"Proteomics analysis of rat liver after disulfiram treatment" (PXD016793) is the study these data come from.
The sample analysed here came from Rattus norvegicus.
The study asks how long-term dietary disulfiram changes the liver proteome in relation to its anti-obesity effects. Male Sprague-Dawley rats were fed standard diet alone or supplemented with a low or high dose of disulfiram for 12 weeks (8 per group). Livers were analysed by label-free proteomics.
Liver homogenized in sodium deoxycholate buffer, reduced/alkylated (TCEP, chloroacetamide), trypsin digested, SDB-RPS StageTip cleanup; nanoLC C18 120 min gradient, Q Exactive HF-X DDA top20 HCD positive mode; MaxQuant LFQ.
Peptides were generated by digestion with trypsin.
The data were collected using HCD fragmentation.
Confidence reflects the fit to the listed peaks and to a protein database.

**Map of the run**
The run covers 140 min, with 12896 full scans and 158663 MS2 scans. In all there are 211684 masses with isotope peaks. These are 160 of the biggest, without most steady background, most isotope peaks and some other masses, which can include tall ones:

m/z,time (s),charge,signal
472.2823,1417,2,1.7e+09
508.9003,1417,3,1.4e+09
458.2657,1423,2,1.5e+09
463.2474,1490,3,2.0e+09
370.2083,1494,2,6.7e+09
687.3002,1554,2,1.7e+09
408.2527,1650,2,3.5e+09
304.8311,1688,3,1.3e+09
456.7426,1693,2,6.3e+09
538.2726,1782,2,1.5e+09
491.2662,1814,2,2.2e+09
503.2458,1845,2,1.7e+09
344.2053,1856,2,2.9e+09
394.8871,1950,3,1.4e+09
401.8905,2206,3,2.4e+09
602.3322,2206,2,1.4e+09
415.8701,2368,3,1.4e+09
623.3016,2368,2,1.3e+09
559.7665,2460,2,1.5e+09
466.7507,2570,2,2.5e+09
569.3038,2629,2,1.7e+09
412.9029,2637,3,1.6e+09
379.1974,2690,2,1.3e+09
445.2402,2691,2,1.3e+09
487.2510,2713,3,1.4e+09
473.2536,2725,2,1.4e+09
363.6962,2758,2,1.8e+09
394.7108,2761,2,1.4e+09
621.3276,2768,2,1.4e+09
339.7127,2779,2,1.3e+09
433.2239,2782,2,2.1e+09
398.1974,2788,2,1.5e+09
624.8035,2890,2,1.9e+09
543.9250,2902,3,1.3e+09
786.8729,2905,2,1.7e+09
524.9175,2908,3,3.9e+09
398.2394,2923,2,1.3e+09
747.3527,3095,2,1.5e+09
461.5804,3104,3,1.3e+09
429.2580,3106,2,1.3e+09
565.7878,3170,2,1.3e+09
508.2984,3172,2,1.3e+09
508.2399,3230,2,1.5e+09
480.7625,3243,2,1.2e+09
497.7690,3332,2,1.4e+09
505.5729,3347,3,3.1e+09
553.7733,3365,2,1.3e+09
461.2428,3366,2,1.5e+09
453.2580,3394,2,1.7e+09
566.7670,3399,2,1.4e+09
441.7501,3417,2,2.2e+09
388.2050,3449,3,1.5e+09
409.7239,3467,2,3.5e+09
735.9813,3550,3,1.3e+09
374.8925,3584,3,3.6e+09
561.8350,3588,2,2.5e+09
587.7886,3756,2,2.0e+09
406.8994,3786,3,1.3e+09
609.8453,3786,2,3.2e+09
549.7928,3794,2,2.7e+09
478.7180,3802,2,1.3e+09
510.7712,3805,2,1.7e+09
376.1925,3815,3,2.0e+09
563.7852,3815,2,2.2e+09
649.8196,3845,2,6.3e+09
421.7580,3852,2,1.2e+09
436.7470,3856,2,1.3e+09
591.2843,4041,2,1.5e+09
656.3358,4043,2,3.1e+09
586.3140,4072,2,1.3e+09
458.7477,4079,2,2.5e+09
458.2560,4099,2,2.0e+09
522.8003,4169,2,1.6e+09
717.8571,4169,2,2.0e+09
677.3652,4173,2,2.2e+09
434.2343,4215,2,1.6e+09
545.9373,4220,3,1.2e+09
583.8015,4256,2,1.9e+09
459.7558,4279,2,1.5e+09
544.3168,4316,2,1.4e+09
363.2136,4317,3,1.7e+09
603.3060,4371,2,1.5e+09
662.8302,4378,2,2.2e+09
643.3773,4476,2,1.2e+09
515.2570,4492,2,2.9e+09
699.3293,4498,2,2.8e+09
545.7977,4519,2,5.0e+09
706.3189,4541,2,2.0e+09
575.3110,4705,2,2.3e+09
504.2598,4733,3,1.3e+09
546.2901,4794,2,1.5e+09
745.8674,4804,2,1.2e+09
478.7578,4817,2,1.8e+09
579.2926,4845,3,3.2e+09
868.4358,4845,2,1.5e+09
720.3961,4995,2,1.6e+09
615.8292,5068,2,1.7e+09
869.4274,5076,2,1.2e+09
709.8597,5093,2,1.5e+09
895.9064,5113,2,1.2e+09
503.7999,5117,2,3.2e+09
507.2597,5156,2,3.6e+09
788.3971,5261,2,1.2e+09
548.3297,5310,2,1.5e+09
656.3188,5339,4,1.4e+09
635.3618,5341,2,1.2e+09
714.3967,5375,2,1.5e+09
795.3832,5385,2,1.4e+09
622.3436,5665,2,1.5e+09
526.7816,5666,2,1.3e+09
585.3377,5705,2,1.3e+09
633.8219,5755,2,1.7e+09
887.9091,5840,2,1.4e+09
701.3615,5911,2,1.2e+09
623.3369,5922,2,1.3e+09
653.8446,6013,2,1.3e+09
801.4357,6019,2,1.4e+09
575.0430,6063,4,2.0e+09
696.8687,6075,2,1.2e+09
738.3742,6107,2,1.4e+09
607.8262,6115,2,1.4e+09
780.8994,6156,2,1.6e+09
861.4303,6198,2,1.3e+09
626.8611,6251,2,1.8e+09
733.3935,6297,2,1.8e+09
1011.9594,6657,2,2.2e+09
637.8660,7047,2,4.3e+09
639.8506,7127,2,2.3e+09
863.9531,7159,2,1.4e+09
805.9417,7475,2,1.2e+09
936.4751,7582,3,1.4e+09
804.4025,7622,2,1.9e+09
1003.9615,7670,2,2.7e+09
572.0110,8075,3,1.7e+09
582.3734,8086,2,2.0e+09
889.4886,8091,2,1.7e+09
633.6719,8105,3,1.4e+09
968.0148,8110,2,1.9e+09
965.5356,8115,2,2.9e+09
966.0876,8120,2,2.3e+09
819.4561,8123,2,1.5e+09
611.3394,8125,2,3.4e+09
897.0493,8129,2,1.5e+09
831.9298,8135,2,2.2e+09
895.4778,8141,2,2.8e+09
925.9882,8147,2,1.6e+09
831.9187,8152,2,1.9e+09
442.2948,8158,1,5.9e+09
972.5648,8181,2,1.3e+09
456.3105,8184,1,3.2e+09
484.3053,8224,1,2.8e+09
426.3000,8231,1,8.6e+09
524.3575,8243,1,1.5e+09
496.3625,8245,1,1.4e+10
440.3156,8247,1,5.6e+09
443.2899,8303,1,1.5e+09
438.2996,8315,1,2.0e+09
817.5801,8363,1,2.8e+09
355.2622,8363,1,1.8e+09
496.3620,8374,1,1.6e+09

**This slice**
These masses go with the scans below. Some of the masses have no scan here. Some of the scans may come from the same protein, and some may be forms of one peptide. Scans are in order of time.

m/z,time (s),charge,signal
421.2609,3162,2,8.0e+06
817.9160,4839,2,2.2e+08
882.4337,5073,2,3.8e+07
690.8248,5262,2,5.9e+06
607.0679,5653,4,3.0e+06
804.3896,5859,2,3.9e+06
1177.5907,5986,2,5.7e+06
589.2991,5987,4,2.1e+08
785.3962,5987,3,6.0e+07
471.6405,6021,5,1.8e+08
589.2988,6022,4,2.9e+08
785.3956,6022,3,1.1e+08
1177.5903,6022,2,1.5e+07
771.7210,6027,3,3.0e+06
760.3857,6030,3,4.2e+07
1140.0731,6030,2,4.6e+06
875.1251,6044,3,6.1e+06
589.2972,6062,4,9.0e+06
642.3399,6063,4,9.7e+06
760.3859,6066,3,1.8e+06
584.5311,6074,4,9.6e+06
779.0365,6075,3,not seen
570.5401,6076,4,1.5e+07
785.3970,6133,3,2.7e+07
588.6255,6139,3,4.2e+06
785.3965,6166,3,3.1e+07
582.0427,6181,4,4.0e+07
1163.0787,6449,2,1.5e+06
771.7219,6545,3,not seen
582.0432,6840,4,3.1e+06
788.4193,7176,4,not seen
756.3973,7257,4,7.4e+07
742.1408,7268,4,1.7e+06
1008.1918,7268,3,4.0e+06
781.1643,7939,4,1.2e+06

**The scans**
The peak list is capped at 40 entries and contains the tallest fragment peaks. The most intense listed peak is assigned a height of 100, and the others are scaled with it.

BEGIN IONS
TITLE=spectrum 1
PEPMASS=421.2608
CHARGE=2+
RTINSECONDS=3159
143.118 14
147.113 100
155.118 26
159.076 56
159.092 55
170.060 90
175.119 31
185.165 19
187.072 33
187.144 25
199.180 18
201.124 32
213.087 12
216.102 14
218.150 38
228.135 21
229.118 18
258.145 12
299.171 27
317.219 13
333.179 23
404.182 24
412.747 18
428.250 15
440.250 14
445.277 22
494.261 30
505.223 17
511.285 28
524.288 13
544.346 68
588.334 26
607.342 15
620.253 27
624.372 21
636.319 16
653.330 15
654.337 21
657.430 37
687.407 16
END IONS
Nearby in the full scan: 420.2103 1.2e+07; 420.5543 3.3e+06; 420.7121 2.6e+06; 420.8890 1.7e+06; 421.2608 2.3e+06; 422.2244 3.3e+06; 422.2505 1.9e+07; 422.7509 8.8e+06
Annotation: 147.11 (y1 +K), 218.15 (y2 +A), 588.33 (y6), 687.41 (y7 +V), 155.12 (b1 +(+26.02)-K), 440.25 (b4 +VAD), 511.29 (b5 +A), 624.37 (b6 +L), 201.12 (y2-NH3), 494.26 (b5-NH3), 607.34 (b6-NH3), 412.75 (prec-NH3++)
What it could be:
1. (+26.02)-KVADALAK (prob. 90%)

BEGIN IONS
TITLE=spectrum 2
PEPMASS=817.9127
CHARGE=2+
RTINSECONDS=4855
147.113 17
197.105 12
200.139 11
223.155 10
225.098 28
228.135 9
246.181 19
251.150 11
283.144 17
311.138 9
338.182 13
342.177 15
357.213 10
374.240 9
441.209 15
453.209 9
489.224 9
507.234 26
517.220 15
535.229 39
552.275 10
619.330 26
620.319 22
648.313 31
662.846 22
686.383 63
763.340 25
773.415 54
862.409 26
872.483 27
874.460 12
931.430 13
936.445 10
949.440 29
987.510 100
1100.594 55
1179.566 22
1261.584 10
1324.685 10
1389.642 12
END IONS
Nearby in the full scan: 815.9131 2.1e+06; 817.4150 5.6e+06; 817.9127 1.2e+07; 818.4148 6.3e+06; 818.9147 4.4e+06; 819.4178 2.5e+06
Annotation: 147.11 (y1 +K), 246.18 (y2 +V), 374.24 (y3 +Q), 686.38 (y7), 773.42 (y8 +S), 872.48 (y9 +V), 987.51 (y10 +D), 1100.59 (y11 +I), 619.33 (y12++ +H), 1324.69 (y13 +S), 662.85 (y13++), 311.14 (b2 +YF), 535.23 (b4 +SH), 648.31 (b5 +I), 763.34 (b6 +D), 862.41 (b7 +V), 949.44 (b8 +S), 1261.58 (b12), 1389.64 (b13 +Q), 357.21 (y3-NH3), 517.22 (b4-H2O), 931.43 (b8-H2O), 283.14 (a2), 507.23 (a4), 620.32 (a5), 197.11 (int SH-CO), 200.14 (int QV-CO), 223.16 (int HI-CO), 225.10 (int SH), 228.14 (int QV), 251.15 (int HI), 338.18 (int SHI), 441.21 (int PGSAQ), 453.21 (int SHID)
What it could be:
1. YFSHIDVSPGSAQVK (prob. 99%)

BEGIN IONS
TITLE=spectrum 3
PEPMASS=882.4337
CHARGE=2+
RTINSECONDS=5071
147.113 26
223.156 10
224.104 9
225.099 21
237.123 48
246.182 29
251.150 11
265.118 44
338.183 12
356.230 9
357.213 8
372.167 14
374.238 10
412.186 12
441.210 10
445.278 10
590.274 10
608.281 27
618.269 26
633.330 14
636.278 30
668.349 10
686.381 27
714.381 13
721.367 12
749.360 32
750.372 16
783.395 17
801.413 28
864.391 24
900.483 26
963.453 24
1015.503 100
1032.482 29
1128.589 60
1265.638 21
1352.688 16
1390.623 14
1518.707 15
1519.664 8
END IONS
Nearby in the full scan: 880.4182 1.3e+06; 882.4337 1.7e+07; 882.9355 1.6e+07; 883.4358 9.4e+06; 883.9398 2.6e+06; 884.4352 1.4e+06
Relative to scan 2, the neutral mass is about 129.04 Da heavier. Recurring here: scan 2's y1, y2 and y3. Shifted by that mass: scan 2's b12 to 1390.62 (b13 here), b13 to 1518.71 (b14 here).
Annotation: 147.11 (y1 +K), 246.18 (y2 +V), 374.24 (y3 +Q), 445.28 (y4 +A), 714.38 (y7 +PGS(+27.99)), 801.41 (y8 +S), 900.48 (y9 +V), 1015.50 (y10 +D), 1128.59 (y11 +I), 1265.64 (y12 +H), 633.33 (y12++), 1352.69 (y13 +S), 750.37 (y14++ +F), 265.12 (b2 +TY), 412.19 (b3 +F), 636.28 (b5 +SH), 749.36 (b6 +I), 864.39 (b7 +D), 963.45 (b8 +V), 1390.62 (b13), 1518.71 (b14 +Q), 356.23 (y3-H2O), 357.21 (y3-NH3), 783.40 (y8-H2O), 618.27 (b5-H2O), 1032.48 (b9-H2O), 237.12 (a2), 608.28 (a5), 721.37 (a6), 223.16 (int HI-CO), 225.10 (int SH), 251.15 (int HI), 338.18 (int SHI), 372.17 (int FSH)
What it could be:
1. TYFSHIDVSPGS(+27.99)AQVK (prob. 75%)
2. TYFSHIDVS(+27.99)PGSAQVK (prob. 10%)
Too few site-determining ions to place the modification firmly.

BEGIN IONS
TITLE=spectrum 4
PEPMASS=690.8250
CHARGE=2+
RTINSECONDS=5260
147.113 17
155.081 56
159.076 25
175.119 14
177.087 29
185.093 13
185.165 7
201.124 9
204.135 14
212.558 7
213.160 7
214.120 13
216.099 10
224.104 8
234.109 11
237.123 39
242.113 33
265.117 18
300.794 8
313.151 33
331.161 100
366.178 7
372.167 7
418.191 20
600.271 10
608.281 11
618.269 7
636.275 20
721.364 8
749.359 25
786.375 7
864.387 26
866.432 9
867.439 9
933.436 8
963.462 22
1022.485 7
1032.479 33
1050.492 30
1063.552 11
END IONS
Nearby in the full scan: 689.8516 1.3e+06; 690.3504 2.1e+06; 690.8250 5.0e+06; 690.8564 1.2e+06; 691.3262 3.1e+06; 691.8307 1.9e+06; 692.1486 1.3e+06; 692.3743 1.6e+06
Annotation: 177.09 (y2 +SA), 234.11 (y3 +G), 331.16 (y4 +P), 418.19 (y5 +S), 265.12 (b2 +TY), 636.28 (b5 +FSH), 749.36 (b6 +I), 864.39 (b7 +D), 963.46 (b8 +V), 1050.49 (b9 +S), 159.08 (y2-H2O), 216.10 (y3-H2O), 313.15 (y4-H2O), 618.27 (b5-H2O), 366.18 (b6-H2O++), 1032.48 (b9-H2O), 237.12 (a2), 608.28 (a5), 721.36 (a6), 155.08 (int PG), 185.09 (int SP), 224.10 (int SPG-H2O), 242.11 (int SPG), 372.17 (int FSH)
What it could be:
1. TYFSHIDVSPGSA (prob. 99%)

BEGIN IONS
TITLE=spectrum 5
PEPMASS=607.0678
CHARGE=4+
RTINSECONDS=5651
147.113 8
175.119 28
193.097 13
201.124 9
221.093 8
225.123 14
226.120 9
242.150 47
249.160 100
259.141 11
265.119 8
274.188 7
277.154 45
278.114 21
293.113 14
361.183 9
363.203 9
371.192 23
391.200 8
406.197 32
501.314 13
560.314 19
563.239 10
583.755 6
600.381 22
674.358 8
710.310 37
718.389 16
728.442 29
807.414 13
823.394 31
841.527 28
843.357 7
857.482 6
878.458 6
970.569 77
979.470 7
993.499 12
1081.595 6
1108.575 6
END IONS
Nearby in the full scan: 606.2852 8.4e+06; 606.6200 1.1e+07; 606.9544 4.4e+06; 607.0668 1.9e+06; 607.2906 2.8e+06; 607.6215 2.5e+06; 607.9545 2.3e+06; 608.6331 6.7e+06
Annotation: 147.11 (y1 +K), 807.41 (y7), 1108.58 (y10 +STL), 979.47 (b9)
What it could be:
1. KAADHVEDLPGALSTLSDLHAHK (prob. 45%)

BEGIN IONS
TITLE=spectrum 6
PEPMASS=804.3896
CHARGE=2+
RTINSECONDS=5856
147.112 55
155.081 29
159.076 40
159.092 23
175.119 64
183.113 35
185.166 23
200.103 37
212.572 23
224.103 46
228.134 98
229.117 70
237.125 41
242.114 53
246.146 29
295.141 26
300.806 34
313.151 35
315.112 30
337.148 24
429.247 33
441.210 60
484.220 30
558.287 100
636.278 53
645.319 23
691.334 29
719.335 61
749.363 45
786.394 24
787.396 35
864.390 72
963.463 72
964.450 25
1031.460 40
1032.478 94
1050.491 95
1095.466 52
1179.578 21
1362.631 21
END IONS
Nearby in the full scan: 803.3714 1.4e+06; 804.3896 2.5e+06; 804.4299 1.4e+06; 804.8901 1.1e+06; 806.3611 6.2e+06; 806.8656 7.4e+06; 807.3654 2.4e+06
Compared with scan 4, the neutral mass is about 227.13 Da heavier. The peaks in common include scan 4's b5, b6, b7, b8 and b9. Moved by the same mass: scan 4's y4 to 558.29 (y6 here), y5 to 645.32 (y7 here).
Annotation: 246.15 (y2 +QV), 558.29 (y6), 645.32 (y7 +S), 636.28 (b5), 749.36 (b6 +I), 864.39 (b7 +D), 963.46 (b8 +V), 1050.49 (b9 +S), 1362.63 (b13), 228.13 (y2-H2O), 229.12 (y2-NH3), 1179.58 (y12-NH3), 1032.48 (b9-H2O), 237.13 (a2), 155.08 (int PG), 159.08 (int SA), 200.10 (int AQ), 224.10 (int SPG-H2O), 242.11 (int SPG), 313.15 (int PGSA), 441.21 (int PGSAQ)
What it could be:
1. TYFSHIDVSPGSAQV (prob. 90%)

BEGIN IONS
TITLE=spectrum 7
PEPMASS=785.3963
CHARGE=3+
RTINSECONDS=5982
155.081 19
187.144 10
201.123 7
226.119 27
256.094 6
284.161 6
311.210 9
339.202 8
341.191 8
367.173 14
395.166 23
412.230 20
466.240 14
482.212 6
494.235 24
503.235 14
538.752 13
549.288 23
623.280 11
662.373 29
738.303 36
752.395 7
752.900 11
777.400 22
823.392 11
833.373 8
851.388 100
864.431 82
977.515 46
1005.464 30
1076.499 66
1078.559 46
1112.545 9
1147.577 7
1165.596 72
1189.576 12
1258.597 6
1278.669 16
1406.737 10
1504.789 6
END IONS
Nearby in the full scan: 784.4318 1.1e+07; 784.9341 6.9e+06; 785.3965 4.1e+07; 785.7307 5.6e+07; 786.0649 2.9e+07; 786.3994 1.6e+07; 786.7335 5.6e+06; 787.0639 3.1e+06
Annotation: 341.19 (y2 +H(+57.02)K), 412.23 (y3 +A), 549.29 (y4 +H), 662.37 (y5 +L), 777.40 (y6 +D), 864.43 (y7 +S), 977.52 (y8 +L), 1078.56 (y9 +T), 1165.60 (y10 +S), 1278.67 (y11 +L), 1406.74 (y13 +GA), 752.40 (y14++ +P), 395.17 (b4), 494.24 (b5 +V), 623.28 (b6 +E), 738.30 (b7 +D), 851.39 (b8 +L), 1005.46 (b10 +PG), 503.24 (b10++), 1076.50 (b11 +A), 538.75 (b11++), 1189.58 (b12 +L), 1147.58 (y10-H2O), 833.37 (b8-H2O), 1258.60 (b13-H2O), 367.17 (a4), 466.24 (a5), 823.39 (a8), 155.08 (int PG), 201.12 (int LS), 226.12 (int PGA), 339.20 (int LPGA), 752.90 (y14++ isotope)
What it could be:
1. AADHVEDLPGALSTLSDLHAH(+57.02)K (prob. 70%)

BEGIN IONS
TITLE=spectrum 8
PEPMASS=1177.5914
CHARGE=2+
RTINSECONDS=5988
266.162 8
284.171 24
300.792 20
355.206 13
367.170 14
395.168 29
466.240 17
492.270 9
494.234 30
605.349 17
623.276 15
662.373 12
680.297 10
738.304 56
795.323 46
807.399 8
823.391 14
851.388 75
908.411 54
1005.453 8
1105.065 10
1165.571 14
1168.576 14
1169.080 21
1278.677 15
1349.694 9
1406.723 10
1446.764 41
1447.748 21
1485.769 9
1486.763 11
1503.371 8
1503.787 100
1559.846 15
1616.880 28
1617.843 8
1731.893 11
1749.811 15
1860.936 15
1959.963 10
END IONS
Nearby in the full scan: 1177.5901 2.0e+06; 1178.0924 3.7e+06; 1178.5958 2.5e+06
Annotation: no ion series assigned
What it could be: no confident match

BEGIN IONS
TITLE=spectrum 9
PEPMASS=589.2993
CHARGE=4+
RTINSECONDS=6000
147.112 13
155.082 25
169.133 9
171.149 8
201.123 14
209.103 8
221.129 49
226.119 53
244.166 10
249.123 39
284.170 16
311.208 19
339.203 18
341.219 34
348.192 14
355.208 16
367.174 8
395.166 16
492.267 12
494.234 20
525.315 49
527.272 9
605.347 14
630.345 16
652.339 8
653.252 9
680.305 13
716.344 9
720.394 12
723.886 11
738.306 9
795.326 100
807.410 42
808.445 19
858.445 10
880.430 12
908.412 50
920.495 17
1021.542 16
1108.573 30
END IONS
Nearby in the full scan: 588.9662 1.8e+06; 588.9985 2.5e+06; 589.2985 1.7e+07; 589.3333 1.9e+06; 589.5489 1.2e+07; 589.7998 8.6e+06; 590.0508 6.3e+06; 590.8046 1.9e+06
Annotation: 147.11 (y1 +K), 284.17 (y2 +H), 355.21 (y3 +A), 492.27 (y4 +H), 605.35 (y5 +L), 807.41 (y7 +SD), 920.50 (y8 +L), 1021.54 (y9 +T), 1108.57 (y10 +S), 723.89 (y14++), 395.17 (b4), 494.23 (b5 +V), 680.31 (b6 +E(+57.02)), 795.33 (b7 +D), 908.41 (b8 +L), 367.17 (a4), 155.08 (int PG), 201.12 (int LS), 209.10 (int HA), 226.12 (int PGA), 339.20 (int LPGA)
What it could be:
1. AADHVE(+57.02)DLPGALSTLSDLHAHK (prob. 65%)
2. AADHVED(+57.02)LPGALSTLSDLHAHK (prob. 5%)
Too few site-determining ions to place the modification firmly.

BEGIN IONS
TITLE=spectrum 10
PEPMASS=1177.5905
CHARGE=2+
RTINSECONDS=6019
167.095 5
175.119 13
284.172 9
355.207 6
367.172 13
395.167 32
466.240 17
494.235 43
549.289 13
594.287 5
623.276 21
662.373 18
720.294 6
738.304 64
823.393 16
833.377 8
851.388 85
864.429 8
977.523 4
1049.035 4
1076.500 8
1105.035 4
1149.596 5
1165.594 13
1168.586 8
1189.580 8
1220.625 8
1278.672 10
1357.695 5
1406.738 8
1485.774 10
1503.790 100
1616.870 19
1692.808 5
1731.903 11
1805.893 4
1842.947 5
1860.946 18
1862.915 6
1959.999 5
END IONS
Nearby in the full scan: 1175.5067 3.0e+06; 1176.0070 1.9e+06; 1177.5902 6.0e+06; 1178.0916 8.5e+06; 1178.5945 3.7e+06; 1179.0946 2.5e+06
Annotation: 284.17 (y2 +HK), 355.21 (y3 +A), 549.29 (y4 +H(+57.02)), 662.37 (y5 +L), 864.43 (y7 +SD), 977.52 (y8 +L), 1165.59 (y10 +ST), 1278.67 (y11 +L), 1406.74 (y13 +GA), 1503.79 (y14 +P), 1616.87 (y15 +L), 1731.90 (y16 +D), 1860.95 (y17 +E), 1960.00 (y18 +V), 1049.04 (y19++ +H), 395.17 (b4), 494.24 (b5 +V), 623.28 (b6 +E), 738.30 (b7 +D), 851.39 (b8 +L), 1076.50 (b11 +PGA), 1189.58 (b12 +L), 1692.81 (b17), 1805.89 (b18 +L), 1485.77 (y14-H2O), 1842.95 (y17-H2O), 720.29 (b7-H2O), 833.38 (b8-H2O), 367.17 (a4), 466.24 (a5), 823.39 (a8), 1168.59 (prec-H2O++)
What it could be:
1. AADHVEDLPGALSTLSDLH(+57.02)AHK (prob. 90%)

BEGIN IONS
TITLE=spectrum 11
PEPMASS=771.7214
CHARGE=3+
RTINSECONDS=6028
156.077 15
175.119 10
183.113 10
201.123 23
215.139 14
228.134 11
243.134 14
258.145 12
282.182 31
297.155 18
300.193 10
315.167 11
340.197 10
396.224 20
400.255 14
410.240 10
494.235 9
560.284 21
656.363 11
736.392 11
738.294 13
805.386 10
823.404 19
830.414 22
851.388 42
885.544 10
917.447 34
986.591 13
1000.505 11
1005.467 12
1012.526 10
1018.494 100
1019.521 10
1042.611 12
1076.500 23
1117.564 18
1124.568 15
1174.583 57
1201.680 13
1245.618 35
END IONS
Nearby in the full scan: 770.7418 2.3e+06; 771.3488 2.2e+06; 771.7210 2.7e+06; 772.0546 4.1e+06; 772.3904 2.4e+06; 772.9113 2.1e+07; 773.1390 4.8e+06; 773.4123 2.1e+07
Annotation: 823.40 (y7), 1124.57 (y10 +STL), 494.24 (b5), 851.39 (b8 +EDL), 1005.47 (b10 +PG), 1076.50 (b11 +A), 805.39 (y7-H2O), 1019.52 (y9-H2O)
What it could be:
1. AADHVEDLPGALSTLSDLHAH(+15.99)K (prob. 20%)
2. AADHVEDLPGALSTLSDLH(+15.99)AHK (prob. 20%)
Too few site-determining ions to place the modification firmly.

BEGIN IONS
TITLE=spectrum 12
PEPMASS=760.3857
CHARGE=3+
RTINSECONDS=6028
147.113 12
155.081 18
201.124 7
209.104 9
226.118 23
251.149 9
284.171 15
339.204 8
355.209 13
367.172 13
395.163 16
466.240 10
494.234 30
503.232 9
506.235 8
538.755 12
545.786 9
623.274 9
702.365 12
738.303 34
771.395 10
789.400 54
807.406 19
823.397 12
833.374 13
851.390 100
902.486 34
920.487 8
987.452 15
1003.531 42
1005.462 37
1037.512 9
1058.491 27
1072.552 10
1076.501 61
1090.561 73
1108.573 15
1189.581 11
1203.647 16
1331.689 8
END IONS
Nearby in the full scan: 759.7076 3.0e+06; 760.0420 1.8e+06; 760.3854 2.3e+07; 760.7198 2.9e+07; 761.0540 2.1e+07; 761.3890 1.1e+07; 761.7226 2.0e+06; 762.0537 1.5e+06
Annotation: no ion series assigned
What it could be: no peptide assigned

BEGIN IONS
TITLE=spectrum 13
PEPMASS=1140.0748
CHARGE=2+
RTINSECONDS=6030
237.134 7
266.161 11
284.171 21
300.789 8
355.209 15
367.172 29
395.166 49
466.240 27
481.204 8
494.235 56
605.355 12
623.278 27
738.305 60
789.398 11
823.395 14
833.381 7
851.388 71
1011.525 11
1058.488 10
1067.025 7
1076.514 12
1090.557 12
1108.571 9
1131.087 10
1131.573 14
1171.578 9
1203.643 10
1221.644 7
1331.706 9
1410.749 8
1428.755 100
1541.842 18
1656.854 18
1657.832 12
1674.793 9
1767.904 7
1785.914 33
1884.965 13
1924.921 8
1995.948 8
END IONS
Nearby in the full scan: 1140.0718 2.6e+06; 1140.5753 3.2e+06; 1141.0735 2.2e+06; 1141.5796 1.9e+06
Annotation: no ion series assigned
What it could be: unassigned

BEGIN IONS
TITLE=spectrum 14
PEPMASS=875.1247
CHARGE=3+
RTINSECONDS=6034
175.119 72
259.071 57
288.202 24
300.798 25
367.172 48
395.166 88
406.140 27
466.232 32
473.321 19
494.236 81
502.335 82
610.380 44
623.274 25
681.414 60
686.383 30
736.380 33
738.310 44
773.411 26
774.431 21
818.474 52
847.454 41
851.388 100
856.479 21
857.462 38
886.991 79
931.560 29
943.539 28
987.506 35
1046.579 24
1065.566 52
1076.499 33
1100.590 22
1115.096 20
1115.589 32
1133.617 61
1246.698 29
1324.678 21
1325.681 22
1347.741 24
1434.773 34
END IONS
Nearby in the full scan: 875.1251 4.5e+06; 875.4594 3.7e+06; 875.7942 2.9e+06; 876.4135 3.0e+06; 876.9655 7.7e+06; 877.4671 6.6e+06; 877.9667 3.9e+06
Relative to scan 10, this peptide measures about 269.19 Da heavier. The peaks in common include that scan's b4, b5, b6, b7, b8 and b11. Moved by the same mass: that scan's y4 to 818.47 (y6 here), y5 to 931.56 (y7 here), y7 to 1133.62 (y9 here), y8 to 1246.70 (y10 here), y10 to 1434.77 (y12 here).
Annotation: 175.12 (y1 +R), 288.20 (y2 +L), 473.32 (y3 +K(+57.02)), 610.38 (y4 +H), 681.41 (y5 +A), 818.47 (y6 +H), 931.56 (y7 +L), 1046.58 (y8 +D), 1133.62 (y9 +S), 1246.70 (y10 +L), 1347.74 (y11 +T), 1434.77 (y12 +S), 774.43 (y13++ +L), 886.99 (y16++ +PGA), 943.54 (y17++ +L), 1065.57 (y19++ +ED), 1115.10 (y20++ +V), 395.17 (b4), 494.24 (b5 +V), 623.27 (b6 +E), 738.31 (b7 +D), 851.39 (b8 +L), 1076.50 (b11 +PGA), 1115.59 (y9-H2O), 367.17 (a4)
What it could be:
1. AADHVEDLPGALSTLSDLHAHK(+57.02)LR (prob. 75%)
2. AADHVEDLPGALSTLSDLHAH(+57.02)KLR (prob. 15%)
Too few site-determining ions to place the modification firmly.

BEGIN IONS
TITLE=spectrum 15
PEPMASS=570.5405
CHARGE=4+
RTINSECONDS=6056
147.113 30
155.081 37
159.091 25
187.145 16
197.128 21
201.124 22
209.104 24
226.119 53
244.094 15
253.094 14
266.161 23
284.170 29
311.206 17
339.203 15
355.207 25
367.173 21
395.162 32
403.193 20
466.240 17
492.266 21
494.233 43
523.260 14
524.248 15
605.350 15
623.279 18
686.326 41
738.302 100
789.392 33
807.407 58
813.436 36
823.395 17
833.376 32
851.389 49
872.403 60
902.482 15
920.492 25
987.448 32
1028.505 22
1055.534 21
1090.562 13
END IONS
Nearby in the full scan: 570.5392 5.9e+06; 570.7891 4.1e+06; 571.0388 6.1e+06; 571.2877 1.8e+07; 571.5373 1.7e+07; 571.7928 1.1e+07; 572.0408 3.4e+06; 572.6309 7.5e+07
Annotation: 147.11 (y1 +K), 284.17 (y2 +H), 355.21 (y3 +A), 492.27 (y4 +H), 605.35 (y5 +L), 807.41 (y7 +SD), 920.49 (y8 +L), 1090.56 (y10 +ST(-18.01)), 395.16 (b4), 494.23 (b5 +V), 623.28 (b6 +E), 738.30 (b7 +D), 851.39 (b8 +L), 266.16 (y2-H2O), 789.39 (y7-H2O), 902.48 (y8-H2O), 833.38 (b8-H2O), 987.45 (b10-H2O), 367.17 (a4), 466.24 (a5), 823.40 (a8), 155.08 (int PG), 197.13 (int T(-18.01)L), 201.12 (int LS), 209.10 (int HA), 226.12 (int PGA), 253.09 (int DH), 339.20 (int LPGA)
What it could be:
1. AADHVEDLPGALST(-18.01)LSDLHAHK (prob. 45%)
2. AADHVEDLPGALS(-18.01)TLSDLHAHK (prob. 35%)
Too few site-determining ions to place the modification firmly.

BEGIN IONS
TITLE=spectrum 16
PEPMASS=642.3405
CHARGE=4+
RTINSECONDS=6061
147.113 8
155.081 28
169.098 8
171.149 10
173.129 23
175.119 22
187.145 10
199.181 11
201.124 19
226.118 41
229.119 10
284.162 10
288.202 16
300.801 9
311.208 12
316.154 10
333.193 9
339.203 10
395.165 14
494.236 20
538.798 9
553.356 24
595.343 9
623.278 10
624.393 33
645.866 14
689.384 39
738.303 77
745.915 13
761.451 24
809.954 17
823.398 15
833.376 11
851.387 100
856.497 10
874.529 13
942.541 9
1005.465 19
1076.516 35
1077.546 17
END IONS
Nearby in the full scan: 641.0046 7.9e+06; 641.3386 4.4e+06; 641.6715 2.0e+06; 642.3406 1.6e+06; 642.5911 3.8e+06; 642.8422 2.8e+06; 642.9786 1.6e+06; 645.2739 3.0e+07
Against scan 10, this peptide measures about 212.17 Da heavier. The peaks in common include scan 10's b4, b5, b6, b7 and b8. Moved by the same mass: that scan's y4 to 761.45 (y6 here), y5 to 874.53 (y7 here).
Annotation: 175.12 (y1 +R), 288.20 (y2 +L), 553.36 (y4 +HK), 624.39 (y5 +A), 761.45 (y6 +H), 874.53 (y7 +L), 538.80 (y9++ +SD), 595.34 (y10++ +L), 645.87 (y11++ +T), 689.38 (y12++ +S), 809.95 (y15++ +GAL), 395.17 (b4), 494.24 (b5 +V), 623.28 (b6 +E), 738.30 (b7 +D), 851.39 (b8 +L), 1005.47 (b10 +PG), 833.38 (b8-H2O), 823.40 (a8), 155.08 (int PG), 173.13 (int LS-CO), 201.12 (int LS), 226.12 (int PGA), 229.12 (int VE), 339.20 (int LPGA)
What it could be:
1. AADHVEDLPGALSTLSDLHAHKLR (prob. 99%)

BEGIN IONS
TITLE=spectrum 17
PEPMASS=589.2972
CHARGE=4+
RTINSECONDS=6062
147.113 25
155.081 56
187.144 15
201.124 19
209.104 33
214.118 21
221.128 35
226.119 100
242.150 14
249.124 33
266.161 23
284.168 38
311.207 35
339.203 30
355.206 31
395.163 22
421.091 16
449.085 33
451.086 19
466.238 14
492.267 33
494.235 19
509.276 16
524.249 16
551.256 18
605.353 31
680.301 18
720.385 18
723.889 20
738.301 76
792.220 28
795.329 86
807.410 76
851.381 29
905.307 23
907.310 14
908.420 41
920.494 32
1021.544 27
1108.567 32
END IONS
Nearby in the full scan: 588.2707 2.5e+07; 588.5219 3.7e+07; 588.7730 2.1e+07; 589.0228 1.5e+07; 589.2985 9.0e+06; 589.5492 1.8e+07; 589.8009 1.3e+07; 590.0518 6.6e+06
Annotation: 147.11 (y1 +K), 284.17 (y2 +H), 355.21 (y3 +A), 492.27 (y4 +H), 605.35 (y5 +L), 720.39 (y6 +D), 807.41 (y7 +S), 920.49 (y8 +L), 1021.54 (y9 +T), 1108.57 (y10 +S), 723.89 (y14++), 551.26 (b5), 680.30 (b6 +E), 795.33 (b7 +D), 908.42 (b8 +L), 266.16 (y2-H2O), 494.24 (b9-H2O++), 155.08 (int PG), 201.12 (int LS), 209.10 (int HA), 226.12 (int PGA), 242.15 (int GAL), 339.20 (int LPGA)
What it could be:
1. AADH(+57.02)VEDLPGALSTLSDLHAHK (prob. 35%)
2. AADHVE(+57.02)DLPGALSTLSDLHAHK (prob. 25%)
3. (+57.02)-AADHVEDLPGALSTLSDLHAHK (prob. 10%)
Too few site-determining ions to place the modification firmly.

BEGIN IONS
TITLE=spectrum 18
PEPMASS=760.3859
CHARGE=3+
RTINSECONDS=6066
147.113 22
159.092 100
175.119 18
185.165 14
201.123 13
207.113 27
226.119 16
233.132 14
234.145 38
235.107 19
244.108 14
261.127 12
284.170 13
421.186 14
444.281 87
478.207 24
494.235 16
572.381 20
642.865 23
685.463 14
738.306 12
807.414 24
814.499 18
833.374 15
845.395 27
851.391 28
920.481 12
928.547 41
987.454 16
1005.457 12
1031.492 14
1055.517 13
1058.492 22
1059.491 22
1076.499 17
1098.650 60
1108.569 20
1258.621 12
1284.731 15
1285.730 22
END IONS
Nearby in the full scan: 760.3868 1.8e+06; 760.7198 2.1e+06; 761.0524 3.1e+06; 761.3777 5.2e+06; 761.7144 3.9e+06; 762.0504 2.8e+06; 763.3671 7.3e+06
Annotation: no ion series assigned
What it could be: no reliable match

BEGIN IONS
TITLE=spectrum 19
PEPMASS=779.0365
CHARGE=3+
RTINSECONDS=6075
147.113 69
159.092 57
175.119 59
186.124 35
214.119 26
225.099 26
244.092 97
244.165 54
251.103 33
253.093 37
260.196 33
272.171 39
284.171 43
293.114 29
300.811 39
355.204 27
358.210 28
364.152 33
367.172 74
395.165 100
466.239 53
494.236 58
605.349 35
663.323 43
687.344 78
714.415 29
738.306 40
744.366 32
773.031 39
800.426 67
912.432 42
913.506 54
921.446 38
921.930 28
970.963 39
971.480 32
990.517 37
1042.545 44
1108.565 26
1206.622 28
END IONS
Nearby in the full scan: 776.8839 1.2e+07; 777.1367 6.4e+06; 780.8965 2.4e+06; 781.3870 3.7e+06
Annotation: 147.11 (y1 +K), 284.17 (y2 +H), 355.20 (y3 +A), 605.35 (y5 +LH), 921.45 (y17++), 970.96 (y18++ +V), 395.17 (b4), 494.24 (b5 +V), 738.31 (b7 +ED), 912.43 (y17-H2O++), 367.17 (a4), 466.24 (a5), 773.03 (prec-H2O+++)
What it could be:
1. AADHVEDLPGALSTLSDLHAHK plus a calcium ion in place of two protons (+37.947 Da), site not determined (prob. 40%)

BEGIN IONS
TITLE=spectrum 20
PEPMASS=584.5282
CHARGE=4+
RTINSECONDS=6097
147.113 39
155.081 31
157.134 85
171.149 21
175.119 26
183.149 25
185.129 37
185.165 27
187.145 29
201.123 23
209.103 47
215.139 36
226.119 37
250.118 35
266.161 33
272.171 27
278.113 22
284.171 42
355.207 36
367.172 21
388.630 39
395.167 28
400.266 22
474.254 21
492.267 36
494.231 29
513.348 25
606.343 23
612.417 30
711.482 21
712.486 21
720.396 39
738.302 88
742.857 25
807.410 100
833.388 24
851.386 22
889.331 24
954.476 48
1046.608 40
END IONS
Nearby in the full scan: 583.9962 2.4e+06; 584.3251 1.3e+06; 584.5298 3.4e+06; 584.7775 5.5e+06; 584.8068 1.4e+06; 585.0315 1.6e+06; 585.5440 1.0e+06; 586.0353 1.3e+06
Annotation: 147.11 (y1 +K), 284.17 (y2 +H), 355.21 (y3 +A), 492.27 (y4 +H), 807.41 (y7 +SDL), 395.17 (b4), 494.23 (b5 +V), 388.63 (b7++ +ED(+37.95)), 889.33 (b8 +L), 266.16 (y2-H2O), 474.25 (y4-H2O), 367.17 (a4), 226.12 (int PGA)
What it could be:
1. AADHVEDLPGALSTLSDLHAHK plus a calcium ion in place of two protons (+37.947 Da), site not determined (prob. 40%)

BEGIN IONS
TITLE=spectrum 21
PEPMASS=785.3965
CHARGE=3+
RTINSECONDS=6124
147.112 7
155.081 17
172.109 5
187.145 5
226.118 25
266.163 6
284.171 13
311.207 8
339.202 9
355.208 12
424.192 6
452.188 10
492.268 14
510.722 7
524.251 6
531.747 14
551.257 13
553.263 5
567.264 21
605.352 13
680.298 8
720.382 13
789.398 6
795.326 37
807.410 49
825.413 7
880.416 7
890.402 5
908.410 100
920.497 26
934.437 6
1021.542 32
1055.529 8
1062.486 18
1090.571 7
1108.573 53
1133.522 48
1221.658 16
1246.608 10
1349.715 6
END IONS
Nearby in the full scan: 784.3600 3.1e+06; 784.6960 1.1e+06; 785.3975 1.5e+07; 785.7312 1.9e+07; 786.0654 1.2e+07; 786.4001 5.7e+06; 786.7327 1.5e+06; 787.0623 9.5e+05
Annotation: 147.11 (y1 +K), 284.17 (y2 +H), 355.21 (y3 +A), 492.27 (y4 +H), 605.35 (y5 +L), 720.38 (y6 +D), 807.41 (y7 +S), 920.50 (y8 +L), 1021.54 (y9 +T), 1108.57 (y10 +S), 1221.66 (y11 +L), 1349.72 (y13 +GA), 452.19 (b4), 551.26 (b5 +V), 680.30 (b6 +E), 795.33 (b7 +D), 908.41 (b8 +L), 1062.49 (b10 +PG), 531.75 (b10++), 1133.52 (b11 +A), 567.26 (b11++), 1246.61 (b12 +L), 266.16 (y2-H2O), 789.40 (y7-H2O), 1090.57 (y10-H2O), 890.40 (b8-H2O), 172.11 (a2), 424.19 (a4), 880.42 (a8), 155.08 (int PG), 226.12 (int PGA), 339.20 (int LPGA)
What it could be:
1. (+57.02)-AADHVEDLPGALSTLSDLHAHK (prob. 40%)
2. AADH(+57.02)VEDLPGALSTLSDLHAHK (prob. 30%)
Too few site-determining ions to place the modification firmly.

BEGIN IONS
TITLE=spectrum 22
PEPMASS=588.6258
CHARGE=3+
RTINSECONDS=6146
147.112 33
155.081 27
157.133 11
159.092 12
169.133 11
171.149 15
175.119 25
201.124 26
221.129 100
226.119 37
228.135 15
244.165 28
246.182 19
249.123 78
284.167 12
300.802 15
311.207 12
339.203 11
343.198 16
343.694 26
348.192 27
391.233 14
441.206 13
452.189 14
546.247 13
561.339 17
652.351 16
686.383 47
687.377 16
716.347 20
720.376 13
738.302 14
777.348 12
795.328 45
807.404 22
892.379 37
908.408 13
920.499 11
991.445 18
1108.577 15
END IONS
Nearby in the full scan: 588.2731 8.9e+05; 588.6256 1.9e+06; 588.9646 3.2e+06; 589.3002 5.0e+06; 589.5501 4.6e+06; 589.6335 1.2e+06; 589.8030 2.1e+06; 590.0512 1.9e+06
Annotation: 147.11 (y1 +K), 246.18 (y2 +V), 686.38 (y7), 343.69 (y7++), 777.35 (b6), 892.38 (b7 +D), 991.45 (b8 +V), 441.21 (int PGSAQ)
What it could be:
1. (+27.99)-TYFSHIDVSPGSAQVK (prob. 25%)
2. TYFS(+27.99)HIDVSPGSAQVK (prob. 5%)
Too few site-determining ions to place the modification firmly.

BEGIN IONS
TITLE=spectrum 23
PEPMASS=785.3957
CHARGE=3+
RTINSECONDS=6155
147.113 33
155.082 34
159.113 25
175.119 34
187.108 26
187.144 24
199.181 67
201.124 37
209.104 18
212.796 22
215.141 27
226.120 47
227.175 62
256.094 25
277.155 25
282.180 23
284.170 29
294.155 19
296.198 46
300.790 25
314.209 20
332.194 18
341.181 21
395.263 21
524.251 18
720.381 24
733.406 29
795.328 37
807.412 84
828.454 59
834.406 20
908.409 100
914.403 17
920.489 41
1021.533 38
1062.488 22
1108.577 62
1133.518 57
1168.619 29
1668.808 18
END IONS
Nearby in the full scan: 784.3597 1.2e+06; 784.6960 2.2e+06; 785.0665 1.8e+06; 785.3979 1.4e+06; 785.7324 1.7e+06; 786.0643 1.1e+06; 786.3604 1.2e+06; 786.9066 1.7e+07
Annotation: 147.11 (y1 +K), 284.17 (y2 +H), 720.38 (y6), 807.41 (y7 +S), 920.49 (y8 +L), 1021.53 (y9 +T), 1108.58 (y10 +S), 795.33 (b7), 908.41 (b8 +L), 1062.49 (b10 +PG), 1133.52 (b11 +A), 226.12 (int PGA)
What it could be:
1. AADH(+57.02)VEDLPGALSTLSDLHAHK (prob. 60%)
2. (+57.02)-AADHVEDLPGALSTLSDLHAHK (prob. 5%)
Too few site-determining ions to place the modification firmly.

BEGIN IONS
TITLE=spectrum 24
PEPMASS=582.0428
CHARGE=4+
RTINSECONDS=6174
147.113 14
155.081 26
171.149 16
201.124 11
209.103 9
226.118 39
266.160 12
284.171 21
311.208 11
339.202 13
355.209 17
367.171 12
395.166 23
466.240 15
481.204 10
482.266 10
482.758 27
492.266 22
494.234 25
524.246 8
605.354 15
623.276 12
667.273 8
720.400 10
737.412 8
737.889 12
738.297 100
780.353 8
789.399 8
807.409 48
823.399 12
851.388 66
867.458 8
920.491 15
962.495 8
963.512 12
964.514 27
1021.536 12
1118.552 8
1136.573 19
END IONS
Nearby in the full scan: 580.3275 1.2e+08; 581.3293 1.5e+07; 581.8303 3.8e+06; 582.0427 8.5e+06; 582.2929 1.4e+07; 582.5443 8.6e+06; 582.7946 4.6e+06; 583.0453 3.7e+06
Relative to scan 10, this peptide measures about 29.02 Da lighter. The peaks in common include scan 10's b4, b5, b6, b7, b8, y2 and y3. Shifted by that mass: that scan's y10 to 1136.57.
Annotation: 147.11 (y1 +K), 284.17 (y2 +H), 355.21 (y3 +A), 492.27 (y4 +H), 605.35 (y5 +L), 807.41 (y7 +SD), 920.49 (y8 +L), 1021.54 (y9 +T), 1136.57 (y10 +S(+27.99)), 737.89 (y14++), 395.17 (b4), 494.23 (b5 +V), 623.28 (b6 +E), 738.30 (b7 +D), 851.39 (b8 +L), 266.16 (y2-H2O), 789.40 (y7-H2O), 1118.55 (y10-H2O), 367.17 (a4), 466.24 (a5), 155.08 (int PG), 201.12 (int LS), 209.10 (int HA), 226.12 (int PGA), 339.20 (int LPGA), 481.20 (int DHVE)
What it could be:
1. AADHVEDLPGALS(+27.99)TLSDLHAHK (prob. 80%)
2. AADHVEDLPGALST(+27.99)LSDLHAHK (prob. 10%)
Too few site-determining ions to place the modification firmly.

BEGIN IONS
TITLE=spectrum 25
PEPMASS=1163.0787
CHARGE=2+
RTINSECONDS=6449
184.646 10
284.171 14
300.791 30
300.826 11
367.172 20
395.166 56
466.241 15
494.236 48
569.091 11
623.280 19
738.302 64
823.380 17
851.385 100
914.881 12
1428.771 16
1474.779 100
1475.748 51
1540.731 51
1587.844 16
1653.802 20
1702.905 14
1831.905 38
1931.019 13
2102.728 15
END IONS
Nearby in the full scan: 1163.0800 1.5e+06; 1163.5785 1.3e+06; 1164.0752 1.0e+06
Annotation: 284.17 (y2 +HK), 1474.78 (y14), 1587.84 (y15 +L), 1702.91 (y16 +D), 1831.91 (y17 +E), 1931.02 (y18 +V), 395.17 (b4), 494.24 (b5 +V), 623.28 (b6 +E), 738.30 (b7 +D), 851.39 (b8 +L), 367.17 (a4), 466.24 (a5)
What it could be:
1. AADHVEDLPGALSTLS(+27.99)DLHAHK (prob. 15%)
2. AADHVEDLPGALS(+27.99)TLSDLHAHK (prob. 15%)
3. AADHVEDLPGALST(+27.99)LSDLHAHK (prob. 10%)
Too few site-determining ions to place the modification firmly.

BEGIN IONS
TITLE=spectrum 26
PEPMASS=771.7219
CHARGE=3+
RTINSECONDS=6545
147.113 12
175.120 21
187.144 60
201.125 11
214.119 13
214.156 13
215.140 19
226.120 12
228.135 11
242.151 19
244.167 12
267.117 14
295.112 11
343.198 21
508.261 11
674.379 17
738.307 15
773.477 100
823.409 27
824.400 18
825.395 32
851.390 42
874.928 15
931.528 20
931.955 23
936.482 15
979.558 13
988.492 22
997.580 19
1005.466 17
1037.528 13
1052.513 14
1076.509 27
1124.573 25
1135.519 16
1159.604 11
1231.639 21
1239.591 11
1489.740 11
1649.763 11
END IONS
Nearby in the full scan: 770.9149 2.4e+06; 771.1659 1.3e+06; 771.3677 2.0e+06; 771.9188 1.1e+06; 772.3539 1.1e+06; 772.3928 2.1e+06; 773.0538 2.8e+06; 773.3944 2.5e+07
Annotation: 147.11 (y1 +K), 508.26 (y4 +HAH(+15.99)), 823.41 (y7 +SDL), 936.48 (y8 +L), 1037.53 (y9 +T), 1124.57 (y10 +S), 738.31 (b7), 851.39 (b8 +L), 1005.47 (b10 +PG), 1076.51 (b11 +A), 226.12 (int PGA), 242.15 (int GAL)
What it could be:
1. AADHVEDLPGALSTLSDLHAH(+15.99)K (prob. 20%)
2. AADHVEDLPGALSTLSDLH(+15.99)AHK (prob. 20%)
Too few site-determining ions to place the modification firmly.

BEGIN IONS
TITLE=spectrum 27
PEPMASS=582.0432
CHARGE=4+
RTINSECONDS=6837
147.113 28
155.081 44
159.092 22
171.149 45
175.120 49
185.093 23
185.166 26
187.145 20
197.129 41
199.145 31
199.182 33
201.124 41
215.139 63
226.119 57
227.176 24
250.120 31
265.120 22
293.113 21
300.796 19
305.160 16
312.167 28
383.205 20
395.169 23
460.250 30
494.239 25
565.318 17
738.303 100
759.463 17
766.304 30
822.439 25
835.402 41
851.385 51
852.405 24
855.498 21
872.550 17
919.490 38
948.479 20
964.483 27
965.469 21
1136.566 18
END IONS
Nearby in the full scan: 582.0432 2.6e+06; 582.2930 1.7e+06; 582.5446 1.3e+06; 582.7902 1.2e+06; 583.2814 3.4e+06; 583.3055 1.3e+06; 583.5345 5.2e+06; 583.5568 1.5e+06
Annotation: no ion series assigned
What it could be: no peptide assigned

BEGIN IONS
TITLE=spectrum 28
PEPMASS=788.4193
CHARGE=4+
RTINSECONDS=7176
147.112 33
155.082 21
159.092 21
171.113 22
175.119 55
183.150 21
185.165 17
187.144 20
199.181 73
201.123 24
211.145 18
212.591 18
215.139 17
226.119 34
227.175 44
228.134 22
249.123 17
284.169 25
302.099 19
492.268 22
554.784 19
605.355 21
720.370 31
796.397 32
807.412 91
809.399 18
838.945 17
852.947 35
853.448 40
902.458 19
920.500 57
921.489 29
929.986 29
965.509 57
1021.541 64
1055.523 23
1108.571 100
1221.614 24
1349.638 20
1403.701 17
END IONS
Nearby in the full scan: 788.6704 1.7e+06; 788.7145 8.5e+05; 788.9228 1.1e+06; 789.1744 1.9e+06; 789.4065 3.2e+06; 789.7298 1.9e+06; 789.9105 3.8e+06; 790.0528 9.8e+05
Annotation: 147.11 (y1 +K), 284.17 (y2 +H), 492.27 (y4 +HA), 605.36 (y5 +L), 720.37 (y6 +D), 807.41 (y7 +S), 920.50 (y8 +L), 1021.54 (y9 +T), 1108.57 (y10 +S), 554.78 (y10++), 902.46 (y17++), 796.40 (b15++), 852.95 (b16++ +L), 929.99 (b18++ +PG), 965.51 (b19++ +A), 211.15 (b2-NH3), 921.49 (b18-NH3++), 155.08 (int PG), 171.11 (int VA), 187.14 (int TL-CO), 201.12 (int LS), 215.14 (int TL), 226.12 (int PGA), 853.45 (b16++ isotope)
What it could be:
1. KVADALAKAADH(+57.02)VEDLPGALSTLSDLHAHK (prob. 10%)
2. KVADALAK(+57.02)AADHVEDLPGALSTLSDLHAHK (prob. 10%)
3. K(+57.02)VADALAKAADHVEDLPGALSTLSDLHAHK (prob. 10%)
4. (+57.02)-KVADALAKAADHVEDLPGALSTLSDLHAHK (prob. 5%)
Too few site-determining ions to place the modification firmly.

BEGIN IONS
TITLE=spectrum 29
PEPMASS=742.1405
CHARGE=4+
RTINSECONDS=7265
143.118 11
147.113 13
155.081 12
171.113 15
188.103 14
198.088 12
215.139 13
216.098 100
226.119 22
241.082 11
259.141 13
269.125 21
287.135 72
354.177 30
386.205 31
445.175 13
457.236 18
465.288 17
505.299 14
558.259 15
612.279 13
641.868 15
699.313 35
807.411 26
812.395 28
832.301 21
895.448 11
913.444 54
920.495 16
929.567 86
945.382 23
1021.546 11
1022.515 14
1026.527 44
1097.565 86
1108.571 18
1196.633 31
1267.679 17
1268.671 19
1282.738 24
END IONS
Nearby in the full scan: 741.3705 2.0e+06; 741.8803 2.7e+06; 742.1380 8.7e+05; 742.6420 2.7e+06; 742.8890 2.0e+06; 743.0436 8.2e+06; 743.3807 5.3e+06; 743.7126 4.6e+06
Annotation: 147.11 (y1 +K), 807.41 (y7), 920.50 (y8 +L), 1021.55 (y9 +T), 1108.57 (y10 +S), 171.11 (b2 +VA), 143.12 (a2)
What it could be:
1. VADALAKAADHVEDLPGALSTLSDLHAHK (prob. 60%)

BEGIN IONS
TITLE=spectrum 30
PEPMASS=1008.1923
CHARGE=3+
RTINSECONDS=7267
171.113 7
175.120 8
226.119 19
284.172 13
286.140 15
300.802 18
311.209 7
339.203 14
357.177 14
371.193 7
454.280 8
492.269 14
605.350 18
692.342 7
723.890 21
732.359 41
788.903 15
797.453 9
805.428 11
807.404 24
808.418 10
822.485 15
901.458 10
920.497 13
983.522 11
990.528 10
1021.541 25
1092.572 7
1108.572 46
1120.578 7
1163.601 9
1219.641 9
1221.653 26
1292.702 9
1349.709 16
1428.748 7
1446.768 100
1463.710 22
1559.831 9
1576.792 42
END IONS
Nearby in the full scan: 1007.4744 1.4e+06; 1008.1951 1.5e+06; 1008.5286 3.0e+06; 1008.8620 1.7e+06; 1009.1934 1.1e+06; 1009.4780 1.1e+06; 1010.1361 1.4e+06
Annotation: 284.17 (y2 +HK), 492.27 (y4 +HA), 605.35 (y5 +L), 807.40 (y7 +SD), 920.50 (y8 +L), 1021.54 (y9 +T), 1108.57 (y10 +S), 1221.65 (y11 +L), 1292.70 (y12 +A), 1349.71 (y13 +G), 1446.77 (y14 +P), 723.89 (y14++), 171.11 (b2 +VA), 286.14 (b3 +D), 357.18 (b4 +A), 797.45 (b8), 983.52 (b10 +AD), 1120.58 (b11 +H), 1219.64 (b12 +V), 1463.71 (b14 +ED), 732.36 (b14++), 1576.79 (b15 +L), 788.90 (b15++), 901.46 (b18++ +PGA), 1428.75 (y14-H2O), 1092.57 (a11), 226.12 (int PGA), 339.20 (int LPGA), 371.19 (int ADAL)
What it could be:
1. VADALAK(+57.02)AADHVEDLPGALSTLSDLHAHK (prob. 70%)

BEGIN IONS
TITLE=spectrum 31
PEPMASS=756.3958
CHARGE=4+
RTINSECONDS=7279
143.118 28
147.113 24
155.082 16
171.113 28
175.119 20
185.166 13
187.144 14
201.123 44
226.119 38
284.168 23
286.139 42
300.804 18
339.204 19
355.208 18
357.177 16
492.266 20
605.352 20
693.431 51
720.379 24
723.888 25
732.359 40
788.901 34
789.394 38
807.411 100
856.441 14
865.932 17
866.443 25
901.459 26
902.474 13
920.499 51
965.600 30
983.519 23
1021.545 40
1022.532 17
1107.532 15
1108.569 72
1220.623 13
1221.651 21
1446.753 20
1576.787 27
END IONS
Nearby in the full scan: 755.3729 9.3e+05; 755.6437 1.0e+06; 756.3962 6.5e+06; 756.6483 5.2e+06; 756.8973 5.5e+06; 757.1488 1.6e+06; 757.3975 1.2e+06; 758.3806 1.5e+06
Annotation: 147.11 (y1 +K), 284.17 (y2 +H), 355.21 (y3 +A), 492.27 (y4 +H), 605.35 (y5 +L), 720.38 (y6 +D), 807.41 (y7 +S), 920.50 (y8 +L), 1021.55 (y9 +T), 1108.57 (y10 +S), 1221.65 (y11 +L), 1446.75 (y14 +PGA), 723.89 (y14++), 902.47 (y17++ +EDL), 171.11 (b2 +VA), 286.14 (b3 +D), 357.18 (b4 +A), 983.52 (b10), 732.36 (b14++), 1576.79 (b15 +L), 788.90 (b15++), 865.93 (b17++ +PG), 901.46 (b18++ +A), 789.39 (y7-H2O), 143.12 (a2), 155.08 (int PG), 201.12 (int LS), 226.12 (int PGA), 339.20 (int LPGA)
What it could be:
1. VADALAK(+57.02)AADHVEDLPGALSTLSDLHAHK (prob. 55%)
2. VADALAKAADH(+57.02)VEDLPGALSTLSDLHAHK (prob. 10%)
Too few site-determining ions to place the modification firmly.

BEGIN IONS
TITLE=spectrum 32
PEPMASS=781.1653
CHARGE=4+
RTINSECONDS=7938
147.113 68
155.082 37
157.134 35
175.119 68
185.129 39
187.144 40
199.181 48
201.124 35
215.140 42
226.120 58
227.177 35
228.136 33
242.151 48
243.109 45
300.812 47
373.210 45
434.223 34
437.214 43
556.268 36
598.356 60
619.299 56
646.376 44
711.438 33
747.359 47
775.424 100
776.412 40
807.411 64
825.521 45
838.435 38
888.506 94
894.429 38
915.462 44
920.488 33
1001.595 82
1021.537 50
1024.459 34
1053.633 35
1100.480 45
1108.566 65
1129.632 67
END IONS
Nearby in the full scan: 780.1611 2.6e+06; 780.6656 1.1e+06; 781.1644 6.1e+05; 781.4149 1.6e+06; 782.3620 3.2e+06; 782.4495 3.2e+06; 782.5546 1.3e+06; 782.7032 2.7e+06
Annotation: no ion series assigned
What it could be: unidentified

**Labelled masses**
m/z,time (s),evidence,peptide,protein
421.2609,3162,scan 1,(+26.02)-KVADALAK,Hba1 (or a close relative)
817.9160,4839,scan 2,YFSHIDVSPGSAQVK,Hba1 (or a close relative)
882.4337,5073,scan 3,TYFSHIDVSPGS(+27.99)AQVK (site uncertain),Hba1 (or a close relative)
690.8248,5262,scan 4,TYFSHIDVSPGSA,Hba1 (or a close relative)
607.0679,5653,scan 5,KAADHVEDLPGALSTLSDLHAHK (only a guess),"Hba1 (or a close relative), if the peptide is right"
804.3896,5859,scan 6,TYFSHIDVSPGSAQV,Hba1 (or a close relative)
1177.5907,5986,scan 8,unknown,-
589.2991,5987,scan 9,AADHVE(+57.02)DLPGALSTLSDLHAHK (uncertain),"Hba1 (or a close relative), if the peptide is right"
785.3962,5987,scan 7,AADHVEDLPGALSTLSDLHAH(+57.02)K (uncertain),"Hba1 (or a close relative), if the peptide is right"
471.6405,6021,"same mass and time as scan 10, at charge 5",AADHVEDLPGALSTLSDLH(+57.02)AHK,Hba1 (or a close relative)
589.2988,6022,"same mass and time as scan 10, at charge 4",AADHVEDLPGALSTLSDLH(+57.02)AHK,Hba1 (or a close relative)
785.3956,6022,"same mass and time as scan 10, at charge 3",AADHVEDLPGALSTLSDLH(+57.02)AHK,Hba1 (or a close relative)
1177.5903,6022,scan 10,AADHVEDLPGALSTLSDLH(+57.02)AHK,Hba1 (or a close relative)
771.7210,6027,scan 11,AADHVEDLPGALSTLSDLHAH(+15.99)K (only a guess),"Hba1 (or a close relative), if the peptide is right"
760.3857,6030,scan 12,unknown,-
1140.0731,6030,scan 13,unknown,-
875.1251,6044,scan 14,AADHVEDLPGALSTLSDLHAHK(+57.02)LR (site uncertain),Hba1 (or a close relative)
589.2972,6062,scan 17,AADH(+57.02)VEDLPGALSTLSDLHAHK (only a guess),"Hba1 (or a close relative), if the peptide is right"
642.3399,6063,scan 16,AADHVEDLPGALSTLSDLHAHKLR,Hba1 (or a close relative)
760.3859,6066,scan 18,unknown,-
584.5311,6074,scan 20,"AADHVEDLPGALSTLSDLHAHK, carrying a calcium ion in place of two protons (+37.947 Da) at an undetermined site (only a guess)","Hba1 (or a close relative), if the peptide is right"
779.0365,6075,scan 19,"AADHVEDLPGALSTLSDLHAHK and a calcium ion in place of two protons (+37.947 Da), position not fixed by the fragments (only a guess)","Hba1 (or a close relative), if the peptide is right"
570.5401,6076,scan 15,AADHVEDLPGALST(-18.01)LSDLHAHK (only a guess),"Hba1 (or a close relative), if the peptide is right"
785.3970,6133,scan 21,(+57.02)-AADHVEDLPGALSTLSDLHAHK (only a guess),"Hba1 (or a close relative), if the peptide is right"
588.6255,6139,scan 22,(+27.99)-TYFSHIDVSPGSAQVK (only a guess),"Hba1 (or a close relative), if the peptide is right"
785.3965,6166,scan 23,AADH(+57.02)VEDLPGALSTLSDLHAHK (uncertain),"Hba1 (or a close relative), if the peptide is right"
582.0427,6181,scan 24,AADHVEDLPGALS(+27.99)TLSDLHAHK (site uncertain),Hba1 (or a close relative)
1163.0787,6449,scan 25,AADHVEDLPGALSTLS(+27.99)DLHAHK (only a guess),"Hba1 (or a close relative), if the peptide is right"
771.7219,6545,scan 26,AADHVEDLPGALSTLSDLHAH(+15.99)K (only a guess),"Hba1 (or a close relative), if the peptide is right"
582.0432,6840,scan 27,unknown,-
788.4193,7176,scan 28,KVADALAKAADH(+57.02)VEDLPGALSTLSDLHAHK (only a guess),"Hba1 (or a close relative), if the peptide is right"
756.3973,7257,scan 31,VADALAK(+57.02)AADHVEDLPGALSTLSDLHAHK (uncertain),"Hba1 (or a close relative), if the peptide is right"
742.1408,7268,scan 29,VADALAKAADHVEDLPGALSTLSDLHAHK (uncertain),"Hba1 (or a close relative), if the peptide is right"
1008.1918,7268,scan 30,VADALAK(+57.02)AADHVEDLPGALSTLSDLHAHK (uncertain),"Hba1 (or a close relative), if the peptide is right"
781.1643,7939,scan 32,unknown,-

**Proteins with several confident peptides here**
- Scans 1, 2, 3, 4, 6, 10, 14, 16 and 24: 7 peptides of Hemoglobin subunit alpha-1/2 (Hba1, P01946). These scans cover residues 42-57 and 62-93 of its 142 residues. Scans 5, 7, 9, 11, 15, 17, 19, 20, 21, 22, 23, 25, 26, 28, 29, 30 and 31 may belong here too.